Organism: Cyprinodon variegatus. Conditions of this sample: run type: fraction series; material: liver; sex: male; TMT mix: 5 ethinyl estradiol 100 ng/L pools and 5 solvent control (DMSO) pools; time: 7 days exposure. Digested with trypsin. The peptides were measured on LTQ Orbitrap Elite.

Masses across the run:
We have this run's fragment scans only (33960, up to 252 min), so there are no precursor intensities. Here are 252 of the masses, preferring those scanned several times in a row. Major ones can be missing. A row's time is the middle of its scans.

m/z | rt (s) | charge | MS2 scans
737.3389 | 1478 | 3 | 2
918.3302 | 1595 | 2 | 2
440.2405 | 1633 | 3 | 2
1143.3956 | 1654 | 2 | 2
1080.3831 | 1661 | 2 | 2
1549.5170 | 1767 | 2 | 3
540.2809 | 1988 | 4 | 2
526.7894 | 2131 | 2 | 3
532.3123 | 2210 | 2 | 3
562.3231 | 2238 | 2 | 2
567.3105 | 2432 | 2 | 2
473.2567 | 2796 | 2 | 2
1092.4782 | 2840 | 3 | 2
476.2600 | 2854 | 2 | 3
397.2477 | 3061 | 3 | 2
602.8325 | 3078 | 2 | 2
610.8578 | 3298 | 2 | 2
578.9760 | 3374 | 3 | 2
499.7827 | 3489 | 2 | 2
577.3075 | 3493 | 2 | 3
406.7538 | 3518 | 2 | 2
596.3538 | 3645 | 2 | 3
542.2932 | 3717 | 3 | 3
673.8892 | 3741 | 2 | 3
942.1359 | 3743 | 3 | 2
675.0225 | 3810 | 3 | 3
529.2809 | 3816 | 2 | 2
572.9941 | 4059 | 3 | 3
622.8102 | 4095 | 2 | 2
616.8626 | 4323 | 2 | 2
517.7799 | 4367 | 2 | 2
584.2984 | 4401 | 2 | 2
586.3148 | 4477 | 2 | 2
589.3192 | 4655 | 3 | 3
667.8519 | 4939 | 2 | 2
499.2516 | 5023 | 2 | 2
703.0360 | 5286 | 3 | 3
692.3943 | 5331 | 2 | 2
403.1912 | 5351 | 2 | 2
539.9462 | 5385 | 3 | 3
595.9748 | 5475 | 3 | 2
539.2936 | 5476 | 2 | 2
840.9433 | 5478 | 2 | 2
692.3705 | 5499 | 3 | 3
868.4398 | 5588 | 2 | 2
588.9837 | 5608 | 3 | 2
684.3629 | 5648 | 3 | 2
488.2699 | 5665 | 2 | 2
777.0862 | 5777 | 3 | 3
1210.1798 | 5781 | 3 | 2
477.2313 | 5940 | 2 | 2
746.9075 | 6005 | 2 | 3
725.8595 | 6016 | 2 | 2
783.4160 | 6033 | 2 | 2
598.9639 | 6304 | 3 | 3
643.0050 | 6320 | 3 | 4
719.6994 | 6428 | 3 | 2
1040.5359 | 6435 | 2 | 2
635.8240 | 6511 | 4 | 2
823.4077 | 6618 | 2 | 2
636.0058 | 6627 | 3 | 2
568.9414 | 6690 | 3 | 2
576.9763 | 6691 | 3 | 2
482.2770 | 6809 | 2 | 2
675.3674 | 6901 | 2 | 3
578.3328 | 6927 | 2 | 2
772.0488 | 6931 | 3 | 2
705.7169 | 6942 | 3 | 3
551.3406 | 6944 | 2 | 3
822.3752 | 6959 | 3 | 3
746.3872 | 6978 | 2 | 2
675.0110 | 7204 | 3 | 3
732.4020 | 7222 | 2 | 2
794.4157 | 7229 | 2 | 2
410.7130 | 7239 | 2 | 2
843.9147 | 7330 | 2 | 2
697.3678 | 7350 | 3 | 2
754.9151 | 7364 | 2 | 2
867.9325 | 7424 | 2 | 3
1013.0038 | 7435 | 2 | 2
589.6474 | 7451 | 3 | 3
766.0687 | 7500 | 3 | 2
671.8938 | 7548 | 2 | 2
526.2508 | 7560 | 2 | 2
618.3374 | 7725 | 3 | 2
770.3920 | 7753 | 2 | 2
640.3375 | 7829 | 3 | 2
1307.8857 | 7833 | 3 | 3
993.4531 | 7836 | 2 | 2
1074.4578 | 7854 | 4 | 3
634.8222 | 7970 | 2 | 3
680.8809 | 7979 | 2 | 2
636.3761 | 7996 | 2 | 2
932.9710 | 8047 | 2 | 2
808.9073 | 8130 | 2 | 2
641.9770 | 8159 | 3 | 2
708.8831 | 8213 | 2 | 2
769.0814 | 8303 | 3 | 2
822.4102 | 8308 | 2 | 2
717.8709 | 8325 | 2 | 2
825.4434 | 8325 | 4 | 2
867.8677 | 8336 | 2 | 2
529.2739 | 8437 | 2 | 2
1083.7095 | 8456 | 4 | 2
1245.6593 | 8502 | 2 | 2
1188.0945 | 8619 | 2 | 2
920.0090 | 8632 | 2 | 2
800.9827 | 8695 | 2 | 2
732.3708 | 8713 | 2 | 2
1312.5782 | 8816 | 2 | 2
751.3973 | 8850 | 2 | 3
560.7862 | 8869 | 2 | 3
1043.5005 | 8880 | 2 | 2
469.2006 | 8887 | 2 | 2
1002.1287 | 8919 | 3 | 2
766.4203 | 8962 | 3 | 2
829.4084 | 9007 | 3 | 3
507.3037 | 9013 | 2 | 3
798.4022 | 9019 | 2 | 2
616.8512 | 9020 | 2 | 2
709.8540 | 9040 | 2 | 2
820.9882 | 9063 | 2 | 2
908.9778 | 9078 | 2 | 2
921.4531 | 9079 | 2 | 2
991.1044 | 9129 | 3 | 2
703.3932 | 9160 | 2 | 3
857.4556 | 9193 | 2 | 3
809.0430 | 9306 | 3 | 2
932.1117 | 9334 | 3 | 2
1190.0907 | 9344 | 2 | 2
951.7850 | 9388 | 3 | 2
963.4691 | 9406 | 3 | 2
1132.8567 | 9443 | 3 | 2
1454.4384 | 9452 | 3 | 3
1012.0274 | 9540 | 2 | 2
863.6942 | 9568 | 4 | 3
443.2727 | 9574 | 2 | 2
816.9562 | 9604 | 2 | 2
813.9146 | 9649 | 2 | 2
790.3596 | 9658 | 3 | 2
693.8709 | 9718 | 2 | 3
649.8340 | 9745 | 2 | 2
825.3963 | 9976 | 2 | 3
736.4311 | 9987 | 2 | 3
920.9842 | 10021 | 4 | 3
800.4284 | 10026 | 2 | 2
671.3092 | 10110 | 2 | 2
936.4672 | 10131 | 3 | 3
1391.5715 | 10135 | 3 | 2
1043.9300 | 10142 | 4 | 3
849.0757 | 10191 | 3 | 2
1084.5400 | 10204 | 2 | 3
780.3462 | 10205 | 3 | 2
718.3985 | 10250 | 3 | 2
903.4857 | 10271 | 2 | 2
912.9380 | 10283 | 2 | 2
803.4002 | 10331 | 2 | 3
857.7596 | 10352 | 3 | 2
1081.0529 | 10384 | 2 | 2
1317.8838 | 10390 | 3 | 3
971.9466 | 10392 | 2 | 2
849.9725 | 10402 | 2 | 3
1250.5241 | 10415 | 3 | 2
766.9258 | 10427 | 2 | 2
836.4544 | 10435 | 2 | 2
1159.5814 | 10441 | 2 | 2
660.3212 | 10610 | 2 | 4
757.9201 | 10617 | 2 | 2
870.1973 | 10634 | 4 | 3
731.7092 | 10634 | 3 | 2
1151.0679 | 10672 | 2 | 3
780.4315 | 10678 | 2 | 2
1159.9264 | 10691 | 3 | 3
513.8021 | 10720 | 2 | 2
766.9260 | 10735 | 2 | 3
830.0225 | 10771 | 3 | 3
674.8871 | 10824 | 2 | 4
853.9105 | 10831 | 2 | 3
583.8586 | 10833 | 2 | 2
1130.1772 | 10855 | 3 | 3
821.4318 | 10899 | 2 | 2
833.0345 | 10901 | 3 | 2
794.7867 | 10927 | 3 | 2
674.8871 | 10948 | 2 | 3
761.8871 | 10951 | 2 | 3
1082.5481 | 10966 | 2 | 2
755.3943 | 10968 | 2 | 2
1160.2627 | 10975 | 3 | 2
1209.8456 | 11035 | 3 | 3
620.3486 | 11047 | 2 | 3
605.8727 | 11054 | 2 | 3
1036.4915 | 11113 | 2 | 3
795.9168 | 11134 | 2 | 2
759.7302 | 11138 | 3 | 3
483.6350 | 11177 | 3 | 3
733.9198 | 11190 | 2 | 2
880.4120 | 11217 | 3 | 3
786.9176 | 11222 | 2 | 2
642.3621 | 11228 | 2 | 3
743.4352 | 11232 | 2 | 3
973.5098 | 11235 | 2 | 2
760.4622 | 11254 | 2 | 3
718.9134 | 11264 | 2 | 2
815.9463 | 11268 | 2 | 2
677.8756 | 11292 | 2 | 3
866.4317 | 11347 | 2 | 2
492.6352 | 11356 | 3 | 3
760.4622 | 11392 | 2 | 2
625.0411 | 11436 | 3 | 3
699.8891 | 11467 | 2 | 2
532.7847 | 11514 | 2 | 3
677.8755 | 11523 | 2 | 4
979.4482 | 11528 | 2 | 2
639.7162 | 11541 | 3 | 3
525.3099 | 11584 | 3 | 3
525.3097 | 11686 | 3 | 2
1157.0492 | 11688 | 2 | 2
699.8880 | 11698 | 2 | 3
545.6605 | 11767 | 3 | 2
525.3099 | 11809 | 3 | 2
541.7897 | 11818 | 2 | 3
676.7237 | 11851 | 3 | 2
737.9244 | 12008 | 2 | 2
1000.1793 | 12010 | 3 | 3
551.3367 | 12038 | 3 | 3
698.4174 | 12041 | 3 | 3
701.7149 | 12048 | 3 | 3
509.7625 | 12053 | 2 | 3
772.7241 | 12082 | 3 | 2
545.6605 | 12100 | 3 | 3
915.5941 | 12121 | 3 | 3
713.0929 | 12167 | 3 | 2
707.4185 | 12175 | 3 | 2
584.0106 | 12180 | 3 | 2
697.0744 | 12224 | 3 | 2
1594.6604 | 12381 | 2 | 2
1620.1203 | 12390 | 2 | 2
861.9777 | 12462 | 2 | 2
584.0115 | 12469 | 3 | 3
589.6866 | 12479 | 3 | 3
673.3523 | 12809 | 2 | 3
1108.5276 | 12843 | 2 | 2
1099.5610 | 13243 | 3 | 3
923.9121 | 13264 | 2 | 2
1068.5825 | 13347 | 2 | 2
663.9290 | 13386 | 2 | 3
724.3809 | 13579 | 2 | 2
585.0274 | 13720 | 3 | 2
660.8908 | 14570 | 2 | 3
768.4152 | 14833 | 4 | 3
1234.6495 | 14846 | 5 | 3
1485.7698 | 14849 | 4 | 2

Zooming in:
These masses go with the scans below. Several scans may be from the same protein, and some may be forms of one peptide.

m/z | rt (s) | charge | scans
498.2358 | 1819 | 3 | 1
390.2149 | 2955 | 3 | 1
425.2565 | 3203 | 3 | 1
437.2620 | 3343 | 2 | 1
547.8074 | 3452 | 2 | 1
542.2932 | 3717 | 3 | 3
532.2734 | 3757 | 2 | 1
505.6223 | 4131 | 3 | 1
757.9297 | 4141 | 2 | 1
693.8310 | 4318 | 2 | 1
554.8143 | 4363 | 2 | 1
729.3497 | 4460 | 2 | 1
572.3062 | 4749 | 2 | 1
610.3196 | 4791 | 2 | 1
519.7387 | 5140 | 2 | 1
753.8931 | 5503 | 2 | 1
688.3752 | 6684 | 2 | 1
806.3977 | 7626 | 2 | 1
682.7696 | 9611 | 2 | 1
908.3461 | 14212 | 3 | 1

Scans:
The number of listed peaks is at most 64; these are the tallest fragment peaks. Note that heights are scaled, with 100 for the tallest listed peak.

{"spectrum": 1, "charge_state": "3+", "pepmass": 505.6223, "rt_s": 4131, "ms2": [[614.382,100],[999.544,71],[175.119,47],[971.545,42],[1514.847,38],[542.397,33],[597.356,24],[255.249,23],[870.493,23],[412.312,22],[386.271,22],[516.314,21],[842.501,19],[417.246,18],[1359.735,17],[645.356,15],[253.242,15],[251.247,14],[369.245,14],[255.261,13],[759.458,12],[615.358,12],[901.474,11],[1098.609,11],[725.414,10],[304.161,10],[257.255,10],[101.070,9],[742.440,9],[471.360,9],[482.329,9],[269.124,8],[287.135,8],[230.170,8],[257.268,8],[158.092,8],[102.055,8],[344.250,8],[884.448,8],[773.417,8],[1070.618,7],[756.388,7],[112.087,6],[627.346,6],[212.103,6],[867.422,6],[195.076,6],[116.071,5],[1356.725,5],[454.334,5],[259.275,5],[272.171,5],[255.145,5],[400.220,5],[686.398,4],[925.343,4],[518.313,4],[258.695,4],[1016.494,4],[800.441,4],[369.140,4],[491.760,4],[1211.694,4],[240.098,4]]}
Possible identities:
* (+229.16)-RIDQQEVLER [0.99]
Annotation: 101.07: imm. Q | 102.06: imm. E | 112.09: imm. R-NH3 | 158.09: y1-NH3+ | 175.12: y1+ | 230.17: intact tag | 287.14: y2-NH3+ | 304.16: y2+ | 386.27: b1+ | 400.22: y3-NH3+ | 417.25: y3+ | 471.36: a2+ | 482.33: b2-NH3+ | 491.76: b6-NH3++ | 516.31: y4+ | 597.36: b3-NH3+ | 614.38: b3+ | 627.35: y5-H2O+ | 645.36: y5+ | 725.41: b4-NH3+ | 742.44: b4+ | 756.39: y6-NH3+ | 773.42: y6+ | 842.50: a5+ | 870.49: b5+ | 884.45: y7-NH3+ | 901.47: y7+ | 971.55: a6+ | 999.54: b6+ | 1016.49: y8+ | 1070.62: a7+ | 1098.61: b7+ | 1211.69: b8+ | 1514.85: prec+

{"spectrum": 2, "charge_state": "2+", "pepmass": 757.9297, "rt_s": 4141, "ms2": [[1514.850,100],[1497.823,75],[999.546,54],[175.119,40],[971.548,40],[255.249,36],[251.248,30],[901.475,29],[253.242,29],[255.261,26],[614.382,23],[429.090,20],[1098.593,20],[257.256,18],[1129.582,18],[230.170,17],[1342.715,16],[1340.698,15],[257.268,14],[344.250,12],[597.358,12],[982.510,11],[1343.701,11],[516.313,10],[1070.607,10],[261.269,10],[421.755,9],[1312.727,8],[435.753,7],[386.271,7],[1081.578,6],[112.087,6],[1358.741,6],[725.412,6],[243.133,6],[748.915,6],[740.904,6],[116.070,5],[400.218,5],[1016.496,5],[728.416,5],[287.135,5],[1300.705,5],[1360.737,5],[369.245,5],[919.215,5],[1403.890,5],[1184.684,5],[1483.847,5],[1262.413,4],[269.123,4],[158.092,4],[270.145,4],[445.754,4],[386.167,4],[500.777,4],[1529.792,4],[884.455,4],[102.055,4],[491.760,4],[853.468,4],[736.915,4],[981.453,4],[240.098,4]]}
The same neutral mass as scan 1, in a different charge state and at about the same time. Shared peaks include scan 1's b1+, b3+, b6+, y1+, y4+, y7+ and y8+.
Possible identities:
* (+229.16)-RIDQQEVLER [0.99]
Annotation: 102.06: imm. E | 112.09: imm. R-NH3 | 158.09: y1-NH3+ | 175.12: y1+ | 230.17: intact tag | 287.14: y2-NH3+ | 386.17: int. QQE | 386.27: b1+ | 400.22: y3-NH3+ | 435.75: b5++ | 491.76: b6-NH3++ | 516.31: y4+ | 597.36: b3-NH3+ | 614.38: b3+ | 725.41: b4-NH3+ | 748.92: prec-H2O++ | 853.47: b5-NH3+ | 884.46: y7-NH3+ | 901.48: y7+ | 971.55: a6+ | 982.51: b6-NH3+ | 999.55: b6+ | 1016.50: y8+ | 1081.58: b7-NH3+ | 1129.58: y9+ | 1514.85: prec+

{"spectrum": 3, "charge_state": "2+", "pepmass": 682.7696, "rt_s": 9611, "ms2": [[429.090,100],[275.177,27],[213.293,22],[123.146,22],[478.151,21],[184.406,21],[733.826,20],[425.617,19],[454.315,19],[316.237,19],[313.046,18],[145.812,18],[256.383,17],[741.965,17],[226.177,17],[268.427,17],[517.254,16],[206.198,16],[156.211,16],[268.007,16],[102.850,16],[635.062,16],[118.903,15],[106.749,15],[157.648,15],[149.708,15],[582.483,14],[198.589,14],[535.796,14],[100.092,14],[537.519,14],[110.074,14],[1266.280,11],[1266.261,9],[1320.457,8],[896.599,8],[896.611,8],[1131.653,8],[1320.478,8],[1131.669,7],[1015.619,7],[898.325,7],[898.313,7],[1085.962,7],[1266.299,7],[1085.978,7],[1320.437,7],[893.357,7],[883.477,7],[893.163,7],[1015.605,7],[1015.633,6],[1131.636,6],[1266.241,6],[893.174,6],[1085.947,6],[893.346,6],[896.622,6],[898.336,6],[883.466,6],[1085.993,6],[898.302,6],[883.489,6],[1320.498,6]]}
Possible identities: not identified

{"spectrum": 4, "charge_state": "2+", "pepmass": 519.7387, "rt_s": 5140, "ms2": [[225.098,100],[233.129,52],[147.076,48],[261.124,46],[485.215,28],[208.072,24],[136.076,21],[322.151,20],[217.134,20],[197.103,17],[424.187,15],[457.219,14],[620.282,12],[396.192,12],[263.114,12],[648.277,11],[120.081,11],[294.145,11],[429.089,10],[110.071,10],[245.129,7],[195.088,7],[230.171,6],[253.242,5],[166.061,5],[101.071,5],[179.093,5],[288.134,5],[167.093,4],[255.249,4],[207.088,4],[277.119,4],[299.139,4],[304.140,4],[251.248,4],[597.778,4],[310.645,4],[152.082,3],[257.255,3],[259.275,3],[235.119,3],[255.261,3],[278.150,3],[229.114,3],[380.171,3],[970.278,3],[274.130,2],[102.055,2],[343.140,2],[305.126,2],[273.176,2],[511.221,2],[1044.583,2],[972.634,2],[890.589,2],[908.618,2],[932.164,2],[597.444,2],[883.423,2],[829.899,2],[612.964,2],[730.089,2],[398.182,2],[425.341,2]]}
Possible identities:
* SHPYYPFQ [0.99]
Annotation: 101.07: imm. Q | 110.07: imm. H | 120.08: imm. F | 136.08: imm. Y | 147.08: y1+ | 197.10: a2+ | 207.09: b2-H2O+ | 217.13: int. PF-CO | 225.10: b2+ | 233.13: int. PY-CO | 235.12: int. HP | 245.13: int. PF | 261.12: int. PY | 277.12: y2-NH3+ | 294.15: y2+ | 304.14: b3-H2O+ | 322.15: b3+ | 398.18: int. HPY | 424.19: int. PYY | 457.22: a4+ | 485.22: b4+ | 511.22: prec-NH3++ | 620.28: a5+ | 648.28: b5+

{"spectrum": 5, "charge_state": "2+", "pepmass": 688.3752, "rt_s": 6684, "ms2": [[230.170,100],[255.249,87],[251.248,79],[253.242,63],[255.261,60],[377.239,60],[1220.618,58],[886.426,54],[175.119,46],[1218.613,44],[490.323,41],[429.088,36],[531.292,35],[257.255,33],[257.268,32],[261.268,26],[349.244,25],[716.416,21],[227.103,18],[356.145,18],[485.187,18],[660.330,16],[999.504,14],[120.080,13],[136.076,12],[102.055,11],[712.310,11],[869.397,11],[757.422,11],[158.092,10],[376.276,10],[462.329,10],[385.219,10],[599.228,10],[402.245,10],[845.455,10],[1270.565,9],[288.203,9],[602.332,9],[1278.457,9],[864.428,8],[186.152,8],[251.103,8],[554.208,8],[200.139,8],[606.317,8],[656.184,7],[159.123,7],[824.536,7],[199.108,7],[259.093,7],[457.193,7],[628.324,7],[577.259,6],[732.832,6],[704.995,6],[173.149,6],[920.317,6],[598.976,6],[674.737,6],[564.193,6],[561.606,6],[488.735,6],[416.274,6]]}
Possible identities:
* (+229.16)-FLPEEENLR [0.99]
Annotation: 102.06: imm. E | 120.08: imm. F | 158.09: y1-NH3+ | 175.12: y1+ | 230.17: intact tag | 288.20: y2+ | 349.24: a1+ | 356.15: int. PEE | 377.24: b1+ | 385.22: y3-NH3+ | 402.25: y3+ | 462.33: a2+ | 485.19: int. PEEE | 490.32: b2+ | 531.29: y4+ | 599.23: int. PEEEN | 660.33: y5+ | 712.31: int. PEEENL | 716.42: b4+ | 845.46: b5+ | 869.40: y7-NH3+ | 886.43: y7+ | 999.50: y8+

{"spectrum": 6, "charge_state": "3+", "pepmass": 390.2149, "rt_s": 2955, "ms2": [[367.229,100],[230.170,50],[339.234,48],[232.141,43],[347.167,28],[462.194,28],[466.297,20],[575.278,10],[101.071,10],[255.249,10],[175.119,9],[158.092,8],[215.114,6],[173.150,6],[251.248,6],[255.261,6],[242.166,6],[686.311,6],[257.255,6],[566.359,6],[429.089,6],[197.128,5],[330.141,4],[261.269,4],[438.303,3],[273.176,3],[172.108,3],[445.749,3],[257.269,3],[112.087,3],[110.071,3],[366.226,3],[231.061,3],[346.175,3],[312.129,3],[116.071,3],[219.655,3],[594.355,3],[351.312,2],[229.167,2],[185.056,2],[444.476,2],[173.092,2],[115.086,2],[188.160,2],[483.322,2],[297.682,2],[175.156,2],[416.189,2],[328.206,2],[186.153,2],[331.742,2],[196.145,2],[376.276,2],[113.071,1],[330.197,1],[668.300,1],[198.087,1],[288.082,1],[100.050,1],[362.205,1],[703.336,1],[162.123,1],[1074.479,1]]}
Possible identities:
* (+229.16)-HVQLN(+0.98)DGR [0.99]
Annotation: 101.07: imm. Q | 110.07: imm. H | 112.09: imm. R-NH3 | 158.09: y1-NH3+ | 175.12: y1+ | 215.11: y2-NH3+ | 230.17: intact tag | 231.06: int. N(+0.98)D | 232.14: y2+ | 288.08: int. N(+0.98)DG | 297.68: b3++ | 330.14: y3-NH3+ | 339.23: a1+ | 347.17: y3+ | 367.23: b1+ | 438.30: a2+ | 462.19: y4+ | 466.30: b2+ | 566.36: a3+ | 575.28: y5+ | 594.36: b3+ | 686.31: y6-NH3+ | 703.34: y6+

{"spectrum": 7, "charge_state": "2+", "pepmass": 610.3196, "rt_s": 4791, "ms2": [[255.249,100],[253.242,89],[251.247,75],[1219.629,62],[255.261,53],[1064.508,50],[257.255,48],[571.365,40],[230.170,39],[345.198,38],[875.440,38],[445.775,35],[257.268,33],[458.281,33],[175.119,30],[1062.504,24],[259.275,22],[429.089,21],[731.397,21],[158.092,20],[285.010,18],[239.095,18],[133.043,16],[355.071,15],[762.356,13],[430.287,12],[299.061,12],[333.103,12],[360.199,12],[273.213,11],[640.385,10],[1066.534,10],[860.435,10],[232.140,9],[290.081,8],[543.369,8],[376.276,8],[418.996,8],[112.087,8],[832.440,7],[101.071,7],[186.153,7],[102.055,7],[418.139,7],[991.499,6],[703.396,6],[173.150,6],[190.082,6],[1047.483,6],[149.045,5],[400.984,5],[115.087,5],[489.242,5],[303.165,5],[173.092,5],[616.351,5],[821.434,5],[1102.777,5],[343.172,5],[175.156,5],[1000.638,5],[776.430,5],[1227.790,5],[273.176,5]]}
Possible identities:
* (+229.16)-DLLC(+57.02)EQGR [0.99]
Annotation: 101.07: imm. Q | 102.06: imm. E | 112.09: imm. R-NH3 | 133.04: imm. C(cam) | 158.09: y1-NH3+ | 175.12: y1+ | 230.17: intact tag | 232.14: y2+ | 343.17: y3-NH3+ | 345.20: b1+ | 360.20: y3+ | 418.14: int. C(+57.02)EQ | 430.29: a2+ | 458.28: b2+ | 489.24: y4+ | 543.37: a3+ | 571.37: b3+ | 703.40: a4+ | 731.40: b4+ | 762.36: y6+ | 832.44: a5+ | 860.44: b5+ | 875.44: y7+ | 1219.63: prec+

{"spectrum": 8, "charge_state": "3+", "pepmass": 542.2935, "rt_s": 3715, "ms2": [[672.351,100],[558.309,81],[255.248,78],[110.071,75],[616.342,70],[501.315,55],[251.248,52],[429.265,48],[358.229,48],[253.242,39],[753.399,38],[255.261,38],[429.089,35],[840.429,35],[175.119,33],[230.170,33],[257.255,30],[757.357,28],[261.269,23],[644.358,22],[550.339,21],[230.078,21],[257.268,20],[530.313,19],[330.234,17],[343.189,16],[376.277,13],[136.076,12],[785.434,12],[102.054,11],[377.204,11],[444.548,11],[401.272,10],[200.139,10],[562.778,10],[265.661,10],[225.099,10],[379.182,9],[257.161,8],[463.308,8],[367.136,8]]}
Possible identities:
* (+229.16)-QAENLSHDNLVR [0.99]
Annotation: 102.05: imm. E | 110.07: imm. H | 175.12: y1+ | 225.10: int. SH | 230.08: int. DN | 230.17: intact tag | 257.16: y2-NH3+ | 330.23: a1+ | 358.23: b1+ | 367.14: int. HDN | 377.20: y6++ | 401.27: a2+ | 429.27: b2+ | 501.32: y4+ | 530.31: a3+ | 558.31: b3+ | 562.78: b8++ | 616.34: y5+ | 644.36: a4+ | 672.35: b4+ | 753.40: y6+ | 785.43: b5+ | 840.43: y7+

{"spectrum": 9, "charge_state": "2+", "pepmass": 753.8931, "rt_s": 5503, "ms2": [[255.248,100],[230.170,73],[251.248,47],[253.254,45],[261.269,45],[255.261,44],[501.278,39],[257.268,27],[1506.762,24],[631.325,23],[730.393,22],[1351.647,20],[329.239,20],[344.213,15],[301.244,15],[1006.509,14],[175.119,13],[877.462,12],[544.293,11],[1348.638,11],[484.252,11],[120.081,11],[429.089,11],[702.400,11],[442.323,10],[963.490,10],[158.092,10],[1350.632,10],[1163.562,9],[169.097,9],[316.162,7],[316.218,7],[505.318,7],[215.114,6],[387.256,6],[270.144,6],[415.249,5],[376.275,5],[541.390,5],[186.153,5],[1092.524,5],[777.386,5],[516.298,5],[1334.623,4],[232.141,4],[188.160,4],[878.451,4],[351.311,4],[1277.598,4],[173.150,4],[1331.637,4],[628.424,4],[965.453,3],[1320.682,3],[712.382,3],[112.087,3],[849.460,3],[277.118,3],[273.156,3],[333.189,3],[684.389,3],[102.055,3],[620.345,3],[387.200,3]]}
Possible identities:
* (+229.16)-NAESVFEPATGR [0.75]
Annotation: 102.06: imm. E | 112.09: imm. R-NH3 | 120.08: imm. F | 158.09: y1-NH3+ | 175.12: y1+ | 215.11: y2-NH3+ | 230.17: intact tag | 232.14: y2+ | 270.14: int. PAT | 316.16: y3-NH3+ | 316.22: a1+ | 333.19: y3+ | 344.21: b1+ | 387.20: y4-NH3+ | 387.26: a2+ | 415.25: b2+ | 484.25: y5-NH3+ | 501.28: y5+ | 516.30: a3+ | 544.29: b3+ | 631.33: b4+ | 702.40: a5+ | 712.38: b5-H2O+ | 730.39: b5+ | 777.39: y7+ | 877.46: b6+ | 963.49: y9+ | 1006.51: b7+ | 1092.52: y10+ | 1163.56: y11+

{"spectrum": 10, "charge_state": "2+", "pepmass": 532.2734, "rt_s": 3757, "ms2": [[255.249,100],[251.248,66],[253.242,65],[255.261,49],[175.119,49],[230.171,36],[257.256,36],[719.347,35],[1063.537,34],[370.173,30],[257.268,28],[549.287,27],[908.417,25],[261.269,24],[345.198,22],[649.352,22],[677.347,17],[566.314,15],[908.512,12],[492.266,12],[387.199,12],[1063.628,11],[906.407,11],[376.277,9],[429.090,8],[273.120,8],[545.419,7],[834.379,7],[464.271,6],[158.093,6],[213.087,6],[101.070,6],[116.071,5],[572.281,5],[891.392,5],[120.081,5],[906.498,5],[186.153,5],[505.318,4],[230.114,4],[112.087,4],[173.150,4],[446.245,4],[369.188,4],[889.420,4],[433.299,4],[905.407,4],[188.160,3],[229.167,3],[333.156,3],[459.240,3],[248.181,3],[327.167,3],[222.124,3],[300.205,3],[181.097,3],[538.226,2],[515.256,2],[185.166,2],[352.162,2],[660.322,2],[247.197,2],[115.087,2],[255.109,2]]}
Possible identities:
* (+229.16)-DFGQPDR [0.75]
Annotation: 101.07: imm. Q | 112.09: imm. R-NH3 | 120.08: imm. F | 158.09: y1-NH3+ | 175.12: y1+ | 230.17: intact tag | 273.12: y2-NH3+ | 333.16: int. FGQ | 345.20: b1+ | 369.19: y3-H2O+ | 370.17: y3-NH3+ | 387.20: y3+ | 464.27: a2+ | 492.27: b2+ | 515.26: y4+ | 549.29: b3+ | 572.28: y5+ | 649.35: a4+ | 660.32: b4-NH3+ | 677.35: b4+ | 719.35: y6+ | 889.42: b6+ | 1063.54: prec+

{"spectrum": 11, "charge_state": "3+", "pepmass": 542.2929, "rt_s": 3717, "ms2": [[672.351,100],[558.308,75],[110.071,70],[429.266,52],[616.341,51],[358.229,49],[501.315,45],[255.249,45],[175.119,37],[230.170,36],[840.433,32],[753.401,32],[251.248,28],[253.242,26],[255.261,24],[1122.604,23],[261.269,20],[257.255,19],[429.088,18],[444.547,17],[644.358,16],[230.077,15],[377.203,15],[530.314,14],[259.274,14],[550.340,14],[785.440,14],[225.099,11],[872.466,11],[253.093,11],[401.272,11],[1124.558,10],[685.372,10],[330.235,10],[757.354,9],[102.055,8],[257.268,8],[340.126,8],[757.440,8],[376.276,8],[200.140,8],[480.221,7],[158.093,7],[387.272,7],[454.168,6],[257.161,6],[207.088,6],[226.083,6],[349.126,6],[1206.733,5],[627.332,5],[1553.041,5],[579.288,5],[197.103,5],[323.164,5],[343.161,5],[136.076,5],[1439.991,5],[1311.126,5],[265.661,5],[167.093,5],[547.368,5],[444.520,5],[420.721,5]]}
Same precursor as scan 8 and at about the same time. Recurring here: scan 8's b4+, b5+, y1+, y4+, y5+, y6+, y6++ and y7+.
Possible identities:
* (+229.16)-QAENLSHDNLVR [0.99]
Annotation: 102.06: imm. E | 110.07: imm. H | 158.09: y1-NH3+ | 175.12: y1+ | 197.10: int. SH-CO | 207.09: int. SH-H2O | 225.10: int. SH | 230.08: int. DN | 230.17: intact tag | 253.09: int. HD | 257.16: y2-NH3+ | 330.24: a1+ | 340.13: int. SHD | 343.16: int. DNL | 358.23: b1+ | 377.20: y6++ | 387.27: y3+ | 401.27: a2+ | 420.72: y7++ | 429.27: b2+ | 454.17: int. SHDN | 480.22: int. HDNL | 501.32: y4+ | 530.31: a3+ | 558.31: b3+ | 616.34: y5+ | 644.36: a4+ | 672.35: b4+ | 753.40: y6+ | 757.44: a5+ | 785.44: b5+ | 840.43: y7+ | 872.47: b6+ | 1124.56: b8+

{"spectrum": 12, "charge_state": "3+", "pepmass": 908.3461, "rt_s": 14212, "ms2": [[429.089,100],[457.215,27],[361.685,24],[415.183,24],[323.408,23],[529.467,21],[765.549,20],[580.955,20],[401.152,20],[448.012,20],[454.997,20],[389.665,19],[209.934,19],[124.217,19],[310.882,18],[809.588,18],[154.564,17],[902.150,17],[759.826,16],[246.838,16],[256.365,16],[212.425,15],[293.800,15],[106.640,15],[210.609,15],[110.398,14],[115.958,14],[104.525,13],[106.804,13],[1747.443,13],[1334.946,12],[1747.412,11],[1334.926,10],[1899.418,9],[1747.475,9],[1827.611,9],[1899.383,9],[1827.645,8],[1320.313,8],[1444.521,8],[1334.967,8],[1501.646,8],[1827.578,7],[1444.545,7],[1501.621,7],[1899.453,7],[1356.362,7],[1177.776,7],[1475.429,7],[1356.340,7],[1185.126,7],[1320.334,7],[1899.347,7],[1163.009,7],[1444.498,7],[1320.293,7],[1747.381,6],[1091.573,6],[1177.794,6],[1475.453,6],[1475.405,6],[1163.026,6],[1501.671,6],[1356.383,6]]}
Possible identities: not identified

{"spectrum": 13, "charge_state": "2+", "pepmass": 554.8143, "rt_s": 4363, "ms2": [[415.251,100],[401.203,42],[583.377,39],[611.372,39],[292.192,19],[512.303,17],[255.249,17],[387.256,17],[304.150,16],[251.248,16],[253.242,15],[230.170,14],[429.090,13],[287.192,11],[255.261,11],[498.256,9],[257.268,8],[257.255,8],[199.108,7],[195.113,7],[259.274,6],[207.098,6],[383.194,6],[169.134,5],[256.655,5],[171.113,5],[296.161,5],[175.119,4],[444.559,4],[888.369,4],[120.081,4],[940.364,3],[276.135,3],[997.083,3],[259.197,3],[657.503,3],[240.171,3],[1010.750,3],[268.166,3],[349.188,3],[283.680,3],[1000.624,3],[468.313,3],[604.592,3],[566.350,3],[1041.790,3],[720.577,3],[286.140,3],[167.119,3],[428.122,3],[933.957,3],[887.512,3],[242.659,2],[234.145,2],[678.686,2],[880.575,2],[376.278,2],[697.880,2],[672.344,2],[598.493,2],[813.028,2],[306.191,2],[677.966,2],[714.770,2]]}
Possible identities:
* (+229.16)-GQPVPPPTS [0.99]
Annotation: 167.12: int. PP-CO | 171.11: int. PT-CO | 195.11: int. PP | 199.11: int. PT | 207.10: y2+ | 230.17: intact tag | 259.20: a1+ | 286.14: y3-H2O+ | 287.19: b1+ | 296.16: int. PPT | 304.15: y3+ | 383.19: y4-H2O+ | 387.26: a2+ | 401.20: y4+ | 415.25: b2+ | 498.26: y5+ | 512.30: b3+ | 583.38: a4+ | 611.37: b4+

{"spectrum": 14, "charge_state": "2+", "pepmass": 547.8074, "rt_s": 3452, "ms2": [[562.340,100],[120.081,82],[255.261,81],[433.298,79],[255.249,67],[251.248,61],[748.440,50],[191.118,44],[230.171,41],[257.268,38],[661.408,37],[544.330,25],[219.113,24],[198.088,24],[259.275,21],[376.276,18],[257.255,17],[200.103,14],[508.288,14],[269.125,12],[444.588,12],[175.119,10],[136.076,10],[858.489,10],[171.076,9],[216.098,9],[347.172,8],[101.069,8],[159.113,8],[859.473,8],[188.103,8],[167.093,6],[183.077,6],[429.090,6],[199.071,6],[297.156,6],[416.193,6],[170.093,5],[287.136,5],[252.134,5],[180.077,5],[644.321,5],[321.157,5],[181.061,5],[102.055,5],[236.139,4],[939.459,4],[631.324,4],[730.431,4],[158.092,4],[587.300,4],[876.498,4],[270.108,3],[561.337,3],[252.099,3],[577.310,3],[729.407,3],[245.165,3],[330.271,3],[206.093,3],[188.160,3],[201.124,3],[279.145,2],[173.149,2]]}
Possible identities:
* FAQSVEGK(+229.16) [0.99]
Annotation: 102.06: imm. E | 120.08: imm. F | 188.10: int. QS-CO | 191.12: a2+ | 198.09: int. QS-H2O | 200.10: int. AQ | 216.10: int. QS | 219.11: b2+ | 230.17: intact tag | 269.13: int. AQS-H2O | 287.14: int. AQS | 347.17: b3+ | 376.28: y1+ | 416.19: b4-H2O+ | 433.30: y2+ | 544.33: y3-H2O+ | 562.34: y3+ | 661.41: y4+ | 730.43: y5-H2O+ | 748.44: y5+ | 858.49: y6-H2O+ | 859.47: y6-NH3+ | 876.50: y6+

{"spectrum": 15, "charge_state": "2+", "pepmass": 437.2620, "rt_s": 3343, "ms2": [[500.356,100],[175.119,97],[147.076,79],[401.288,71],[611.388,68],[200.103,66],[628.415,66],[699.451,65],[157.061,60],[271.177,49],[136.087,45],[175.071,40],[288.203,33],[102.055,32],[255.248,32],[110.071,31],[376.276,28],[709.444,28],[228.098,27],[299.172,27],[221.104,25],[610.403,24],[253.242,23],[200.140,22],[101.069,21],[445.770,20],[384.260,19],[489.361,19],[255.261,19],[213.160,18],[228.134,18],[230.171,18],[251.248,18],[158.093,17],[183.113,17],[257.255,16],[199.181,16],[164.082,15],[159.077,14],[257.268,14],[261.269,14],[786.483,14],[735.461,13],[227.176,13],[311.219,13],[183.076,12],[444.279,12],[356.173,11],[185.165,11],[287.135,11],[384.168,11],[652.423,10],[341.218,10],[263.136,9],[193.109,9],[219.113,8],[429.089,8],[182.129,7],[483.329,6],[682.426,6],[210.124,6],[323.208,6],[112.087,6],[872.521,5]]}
Possible identities:
* SSAQVLLR [0.99]
Annotation: 101.07: imm. Q | 112.09: imm. R-NH3 | 147.08: a2+ | 157.06: b2-H2O+ | 158.09: y1-NH3+ | 159.08: int. SA | 175.07: b2+ | 175.12: y1+ | 185.17: int. VL-CO | 199.18: int. LL-CO | 200.10: int. AQ | 200.14: int. QV-CO | 213.16: int. VL | 227.18: int. LL | 228.10: b3-H2O+ | 228.13: int. QV | 271.18: y2-NH3+ | 287.14: int. SAQ | 288.20: y2+ | 299.17: int. AQV | 341.22: int. QVL | 384.26: y3-NH3+ | 401.29: y3+ | 483.33: y4-NH3+ | 500.36: y4+ | 611.39: y5-NH3+ | 628.42: y5+ | 682.43: y6-NH3+ | 699.45: y6+ | 786.48: y7+

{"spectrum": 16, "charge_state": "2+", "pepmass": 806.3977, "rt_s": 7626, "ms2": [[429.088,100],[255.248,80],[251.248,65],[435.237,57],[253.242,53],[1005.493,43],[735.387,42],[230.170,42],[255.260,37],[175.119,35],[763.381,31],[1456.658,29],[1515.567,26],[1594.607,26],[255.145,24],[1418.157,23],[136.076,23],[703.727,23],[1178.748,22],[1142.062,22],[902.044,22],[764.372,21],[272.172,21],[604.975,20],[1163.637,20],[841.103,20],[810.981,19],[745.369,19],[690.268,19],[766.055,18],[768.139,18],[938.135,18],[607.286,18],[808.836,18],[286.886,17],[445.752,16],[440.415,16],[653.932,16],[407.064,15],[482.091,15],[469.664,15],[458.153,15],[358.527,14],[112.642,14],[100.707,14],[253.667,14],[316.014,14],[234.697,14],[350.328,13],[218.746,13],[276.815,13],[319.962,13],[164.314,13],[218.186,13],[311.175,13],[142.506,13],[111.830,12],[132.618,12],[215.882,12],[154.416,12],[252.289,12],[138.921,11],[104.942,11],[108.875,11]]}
Possible identities:
* (+229.16)-FDDGVLEGDYPR [0.99]
Annotation: 136.08: imm. Y | 175.12: y1+ | 230.17: intact tag | 255.15: y2-NH3+ | 272.17: y2+ | 435.24: y3+ | 607.29: b3+ | 735.39: a5+ | 745.37: b5-H2O+ | 763.38: b5+ | 1005.49: b7+

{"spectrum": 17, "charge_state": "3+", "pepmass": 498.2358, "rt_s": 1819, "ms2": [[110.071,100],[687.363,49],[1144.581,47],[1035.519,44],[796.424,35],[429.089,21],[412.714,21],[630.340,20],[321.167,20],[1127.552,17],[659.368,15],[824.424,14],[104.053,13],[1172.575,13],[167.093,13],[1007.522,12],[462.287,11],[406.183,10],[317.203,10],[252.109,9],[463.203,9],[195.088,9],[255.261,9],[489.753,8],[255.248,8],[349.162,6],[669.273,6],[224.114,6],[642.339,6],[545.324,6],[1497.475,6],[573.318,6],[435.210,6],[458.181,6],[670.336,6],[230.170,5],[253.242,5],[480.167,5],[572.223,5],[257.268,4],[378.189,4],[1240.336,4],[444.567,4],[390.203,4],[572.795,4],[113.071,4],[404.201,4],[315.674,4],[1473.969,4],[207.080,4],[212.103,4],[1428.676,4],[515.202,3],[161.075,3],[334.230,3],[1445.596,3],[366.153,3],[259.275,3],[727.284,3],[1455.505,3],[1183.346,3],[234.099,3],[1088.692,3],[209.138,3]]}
Possible identities:
* (+229.16)-SQQGGHPGGHGGMG [0.99]
Annotation: 104.05: imm. M | 110.07: imm. H | 167.09: int. GH-CO | 195.09: int. GH | 207.08: y2+ | 212.10: int. PGG | 230.17: intact tag | 252.11: int. GGH | 317.20: b1+ | 349.16: int. GGHP | 404.20: b6-NH3++ | 406.18: int. PGGHG | 412.71: b6++ | 458.18: y5+ | 463.20: int. PGGHGG | 489.75: b8++ | 515.20: y6+ | 545.32: a3+ | 572.22: y7+ | 573.32: b3+ | 630.34: b4+ | 659.37: a5+ | 669.27: y8+ | 670.34: b5-NH3+ | 687.36: b5+ | 796.42: a6+ | 824.42: b6+ | 1007.52: a9+ | 1035.52: b9+ | 1144.58: a10+ | 1172.58: b10+

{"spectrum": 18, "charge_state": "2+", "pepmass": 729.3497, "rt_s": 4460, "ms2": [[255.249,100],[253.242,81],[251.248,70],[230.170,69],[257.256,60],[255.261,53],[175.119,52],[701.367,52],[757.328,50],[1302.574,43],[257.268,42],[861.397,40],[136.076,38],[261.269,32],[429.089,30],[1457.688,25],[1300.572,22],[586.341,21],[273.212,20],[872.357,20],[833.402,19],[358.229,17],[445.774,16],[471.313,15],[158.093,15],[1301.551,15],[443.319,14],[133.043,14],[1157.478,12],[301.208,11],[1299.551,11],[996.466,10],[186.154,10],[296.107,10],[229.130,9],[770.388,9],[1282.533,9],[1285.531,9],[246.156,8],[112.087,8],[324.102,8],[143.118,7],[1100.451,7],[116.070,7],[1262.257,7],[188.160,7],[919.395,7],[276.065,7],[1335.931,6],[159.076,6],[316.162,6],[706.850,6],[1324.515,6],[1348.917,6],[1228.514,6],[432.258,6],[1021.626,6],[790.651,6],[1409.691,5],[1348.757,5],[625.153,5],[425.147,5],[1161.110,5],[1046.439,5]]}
Possible identities:
* (+229.16)-AGIDDC(+57.02)YTSAR [0.99]
Annotation: 112.09: imm. R-NH3 | 133.04: imm. C(cam) | 136.08: imm. Y | 158.09: y1-NH3+ | 175.12: y1+ | 229.13: y2-NH3+ | 230.17: intact tag | 246.16: y2+ | 273.21: a1+ | 301.21: b1+ | 316.16: y3-NH3+ | 358.23: b2+ | 425.15: int. C(+57.02)YT | 443.32: a3+ | 471.31: b3+ | 586.34: b4+ | 701.37: b5+ | 757.33: y6+ | 833.40: a6+ | 861.40: b6+ | 872.36: y7+ | 1457.69: prec+

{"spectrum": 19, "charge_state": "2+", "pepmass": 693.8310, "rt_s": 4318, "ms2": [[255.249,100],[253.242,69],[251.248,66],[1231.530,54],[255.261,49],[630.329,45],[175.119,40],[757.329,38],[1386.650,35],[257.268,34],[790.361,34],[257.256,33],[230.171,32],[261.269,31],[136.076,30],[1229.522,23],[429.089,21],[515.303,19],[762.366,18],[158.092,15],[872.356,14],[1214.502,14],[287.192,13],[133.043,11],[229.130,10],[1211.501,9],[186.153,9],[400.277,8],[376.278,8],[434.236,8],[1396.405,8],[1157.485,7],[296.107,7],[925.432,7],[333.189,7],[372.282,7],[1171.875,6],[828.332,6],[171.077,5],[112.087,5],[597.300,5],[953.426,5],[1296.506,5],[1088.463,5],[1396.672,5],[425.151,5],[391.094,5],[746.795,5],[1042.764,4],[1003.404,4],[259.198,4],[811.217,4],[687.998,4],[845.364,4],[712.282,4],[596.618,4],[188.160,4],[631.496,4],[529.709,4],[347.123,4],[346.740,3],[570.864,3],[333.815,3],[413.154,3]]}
Compared with scan 18, this peptide measures about 71.04 Da lighter. Shared peaks include that scan's y1+, y6+ and y7+. Moved by the same mass: scan 18's b2+ to 287.19 (b1+ here), b3+ to 400.28 (b2+ here), b4+ to 515.30 (b3+ here), b5+ to 630.33 (b4+ here), b6+ to 790.36 (b5+ here).
Possible identities:
* (+229.16)-GIDDC(+57.02)YTSAR [0.99]
Annotation: 112.09: imm. R-NH3 | 133.04: imm. C(cam) | 136.08: imm. Y | 158.09: y1-NH3+ | 175.12: y1+ | 229.13: y2-NH3+ | 230.17: intact tag | 259.20: a1+ | 287.19: b1+ | 333.19: y3+ | 372.28: a2+ | 391.09: int. DDC(+57.02) | 400.28: b2+ | 425.15: int. C(+57.02)YT | 434.24: y4+ | 515.30: b3+ | 597.30: y5+ | 630.33: b4+ | 757.33: y6+ | 762.37: a5+ | 790.36: b5+ | 872.36: y7+ | 925.43: a6+ | 953.43: b6+ | 1386.65: prec+

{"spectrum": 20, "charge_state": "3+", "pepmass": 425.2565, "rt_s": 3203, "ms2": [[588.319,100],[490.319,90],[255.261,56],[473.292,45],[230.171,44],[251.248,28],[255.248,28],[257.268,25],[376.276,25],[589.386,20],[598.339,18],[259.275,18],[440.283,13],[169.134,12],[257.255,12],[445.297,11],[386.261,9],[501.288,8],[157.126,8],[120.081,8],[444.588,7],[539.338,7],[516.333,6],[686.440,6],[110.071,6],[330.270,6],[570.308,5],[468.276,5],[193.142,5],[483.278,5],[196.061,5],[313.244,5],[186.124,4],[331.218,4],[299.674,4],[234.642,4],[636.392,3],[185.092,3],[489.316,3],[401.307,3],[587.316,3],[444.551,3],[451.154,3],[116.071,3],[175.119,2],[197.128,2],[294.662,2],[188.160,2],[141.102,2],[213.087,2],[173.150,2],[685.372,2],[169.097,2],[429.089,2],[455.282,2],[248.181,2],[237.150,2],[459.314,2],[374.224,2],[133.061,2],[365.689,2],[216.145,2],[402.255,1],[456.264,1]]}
Possible identities:
* DK(+229.16)DPVNK(+229.16) [0.95]
Annotation: 169.13: int. PV-CO | 185.09: int. DP-CO | 197.13: int. PV | 213.09: int. DP | 230.17: intact tag | 237.15: b2++ | 294.66: b3++ | 376.28: y1+ | 445.30: a2+ | 455.28: b2-H2O+ | 456.26: b2-NH3+ | 473.29: b2+ | 490.32: y2+ | 570.31: b3-H2O+ | 588.32: b3+ | 589.39: y3+ | 685.37: b4+ | 686.44: y4+

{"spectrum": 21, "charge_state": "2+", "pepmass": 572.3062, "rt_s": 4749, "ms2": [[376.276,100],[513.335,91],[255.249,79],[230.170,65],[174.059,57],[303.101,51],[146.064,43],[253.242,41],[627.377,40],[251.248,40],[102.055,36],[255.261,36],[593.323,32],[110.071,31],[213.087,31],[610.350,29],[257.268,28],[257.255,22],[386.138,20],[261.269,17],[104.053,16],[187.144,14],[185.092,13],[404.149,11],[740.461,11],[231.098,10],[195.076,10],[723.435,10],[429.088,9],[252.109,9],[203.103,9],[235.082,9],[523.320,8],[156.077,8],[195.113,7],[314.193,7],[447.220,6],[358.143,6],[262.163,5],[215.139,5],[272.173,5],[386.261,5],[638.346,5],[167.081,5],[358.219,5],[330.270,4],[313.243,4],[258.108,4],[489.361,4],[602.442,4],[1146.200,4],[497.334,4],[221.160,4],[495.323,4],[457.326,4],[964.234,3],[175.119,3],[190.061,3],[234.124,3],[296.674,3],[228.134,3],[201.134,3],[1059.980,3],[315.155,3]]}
Possible identities:
* (+42.01)-METLNHK(+229.16) [0.99]
Annotation: 102.06: imm. E | 104.05: imm. M | 110.07: imm. H | 146.06: a1+ | 174.06: b1+ | 187.14: int. TL-CO | 203.10: int. ET-CO | 213.09: int. ET-H2O | 215.14: int. TL | 228.13: int. LN | 230.17: intact tag | 231.10: int. ET | 252.11: int. NH | 303.10: b2+ | 376.28: y1+ | 386.14: b3-H2O+ | 404.15: b3+ | 495.32: y2-H2O+ | 513.34: y2+ | 610.35: y3-NH3+ | 627.38: y3+ | 723.44: y4-NH3+ | 740.46: y4+

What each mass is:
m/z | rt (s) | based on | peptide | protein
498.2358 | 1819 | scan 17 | (+229.16)-SQQGGHPGGHGGMG | Heterogeneous nuclear ribonucleoprotein M (A0A3Q2DFE2)
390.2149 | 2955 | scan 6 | (+229.16)-HVQLN(+0.98)DGR | alcohol dehydrogenase (NADP(+)) (A0A3Q2DG47)
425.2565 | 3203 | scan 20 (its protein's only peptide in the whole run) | DK(+229.16)DPVNK(+229.16) | 40S ribosomal protein S25 (A0A3Q2DZU3) (rests on one peptide)
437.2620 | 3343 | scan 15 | SSAQVLLR | alcohol dehydrogenase (NADP(+)) (A0A3Q2DG47)
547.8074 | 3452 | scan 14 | FAQSVEGK(+229.16) | Peroxisomal bifunctional enzyme (A0A3Q2CEX9)
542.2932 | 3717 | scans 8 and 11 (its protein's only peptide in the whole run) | (+229.16)-QAENLSHDNLVR | Direct IAP-binding protein with low pI (A0A3Q2CVS6) (rests on one peptide)
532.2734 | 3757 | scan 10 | (+229.16)-DFGQPDR (uncertain) | Heterogeneous nuclear ribonucleoprotein M (A0A3Q2DFE2), if the peptide is right
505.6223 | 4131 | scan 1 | (+229.16)-RIDQQEVLER | Peroxisomal bifunctional enzyme (A0A3Q2CEX9)
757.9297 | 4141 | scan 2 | (+229.16)-RIDQQEVLER | Peroxisomal bifunctional enzyme (A0A3Q2CEX9)
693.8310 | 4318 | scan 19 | (+229.16)-GIDDC(+57.02)YTSAR | Small ribosomal subunit protein uS5 (A0A3Q2G9R7)
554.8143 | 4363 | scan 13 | (+229.16)-GQPVPPPTS | Small ribosomal subunit protein uS5 (A0A3Q2G9R7)
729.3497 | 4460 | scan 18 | (+229.16)-AGIDDC(+57.02)YTSAR | Small ribosomal subunit protein uS5 (A0A3Q2G9R7)
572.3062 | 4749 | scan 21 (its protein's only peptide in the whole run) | (+42.01)-METLNHK(+229.16) | ELOVL5 (rests on one peptide)
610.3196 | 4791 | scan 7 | (+229.16)-DLLC(+57.02)EQGR | Peroxisomal bifunctional enzyme (A0A3Q2CEX9)
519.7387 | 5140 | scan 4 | SHPYYPFQ | alcohol dehydrogenase (NADP(+)) (A0A3Q2DG47)
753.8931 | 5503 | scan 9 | (+229.16)-NAESVFEPATGR (uncertain) | -
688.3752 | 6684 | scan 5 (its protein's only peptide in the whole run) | (+229.16)-FLPEEENLR | Un-named hu7910 (A0A3Q2CVJ3) (rests on one peptide)
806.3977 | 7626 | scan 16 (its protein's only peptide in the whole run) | (+229.16)-FDDGVLEGDYPR | Vitronectin a (A0A3Q2DZN3) (rests on one peptide)
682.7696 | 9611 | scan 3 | not assigned | -
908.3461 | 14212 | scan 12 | not assigned | -

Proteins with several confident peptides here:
- Scans 1, 2, 7 and 14: 3 peptides of Peroxisomal bifunctional enzyme (A0A3Q2CEX9). These scans cover residues 198-205, 573-580 and 623-632 of its 733 residues.
- Scans 4, 6 and 15: 3 peptides of alcohol dehydrogenase (NADP(+)) (A0A3Q2DG47). These scans cover residues 9-16, 252-259 and 314-321 of its 321 residues.
- Scans 13, 18 and 19: 3 peptides of Small ribosomal subunit protein uS5 (A0A3Q2G9R7). These scans cover residues 414-424 and 482-490 of its 490 residues.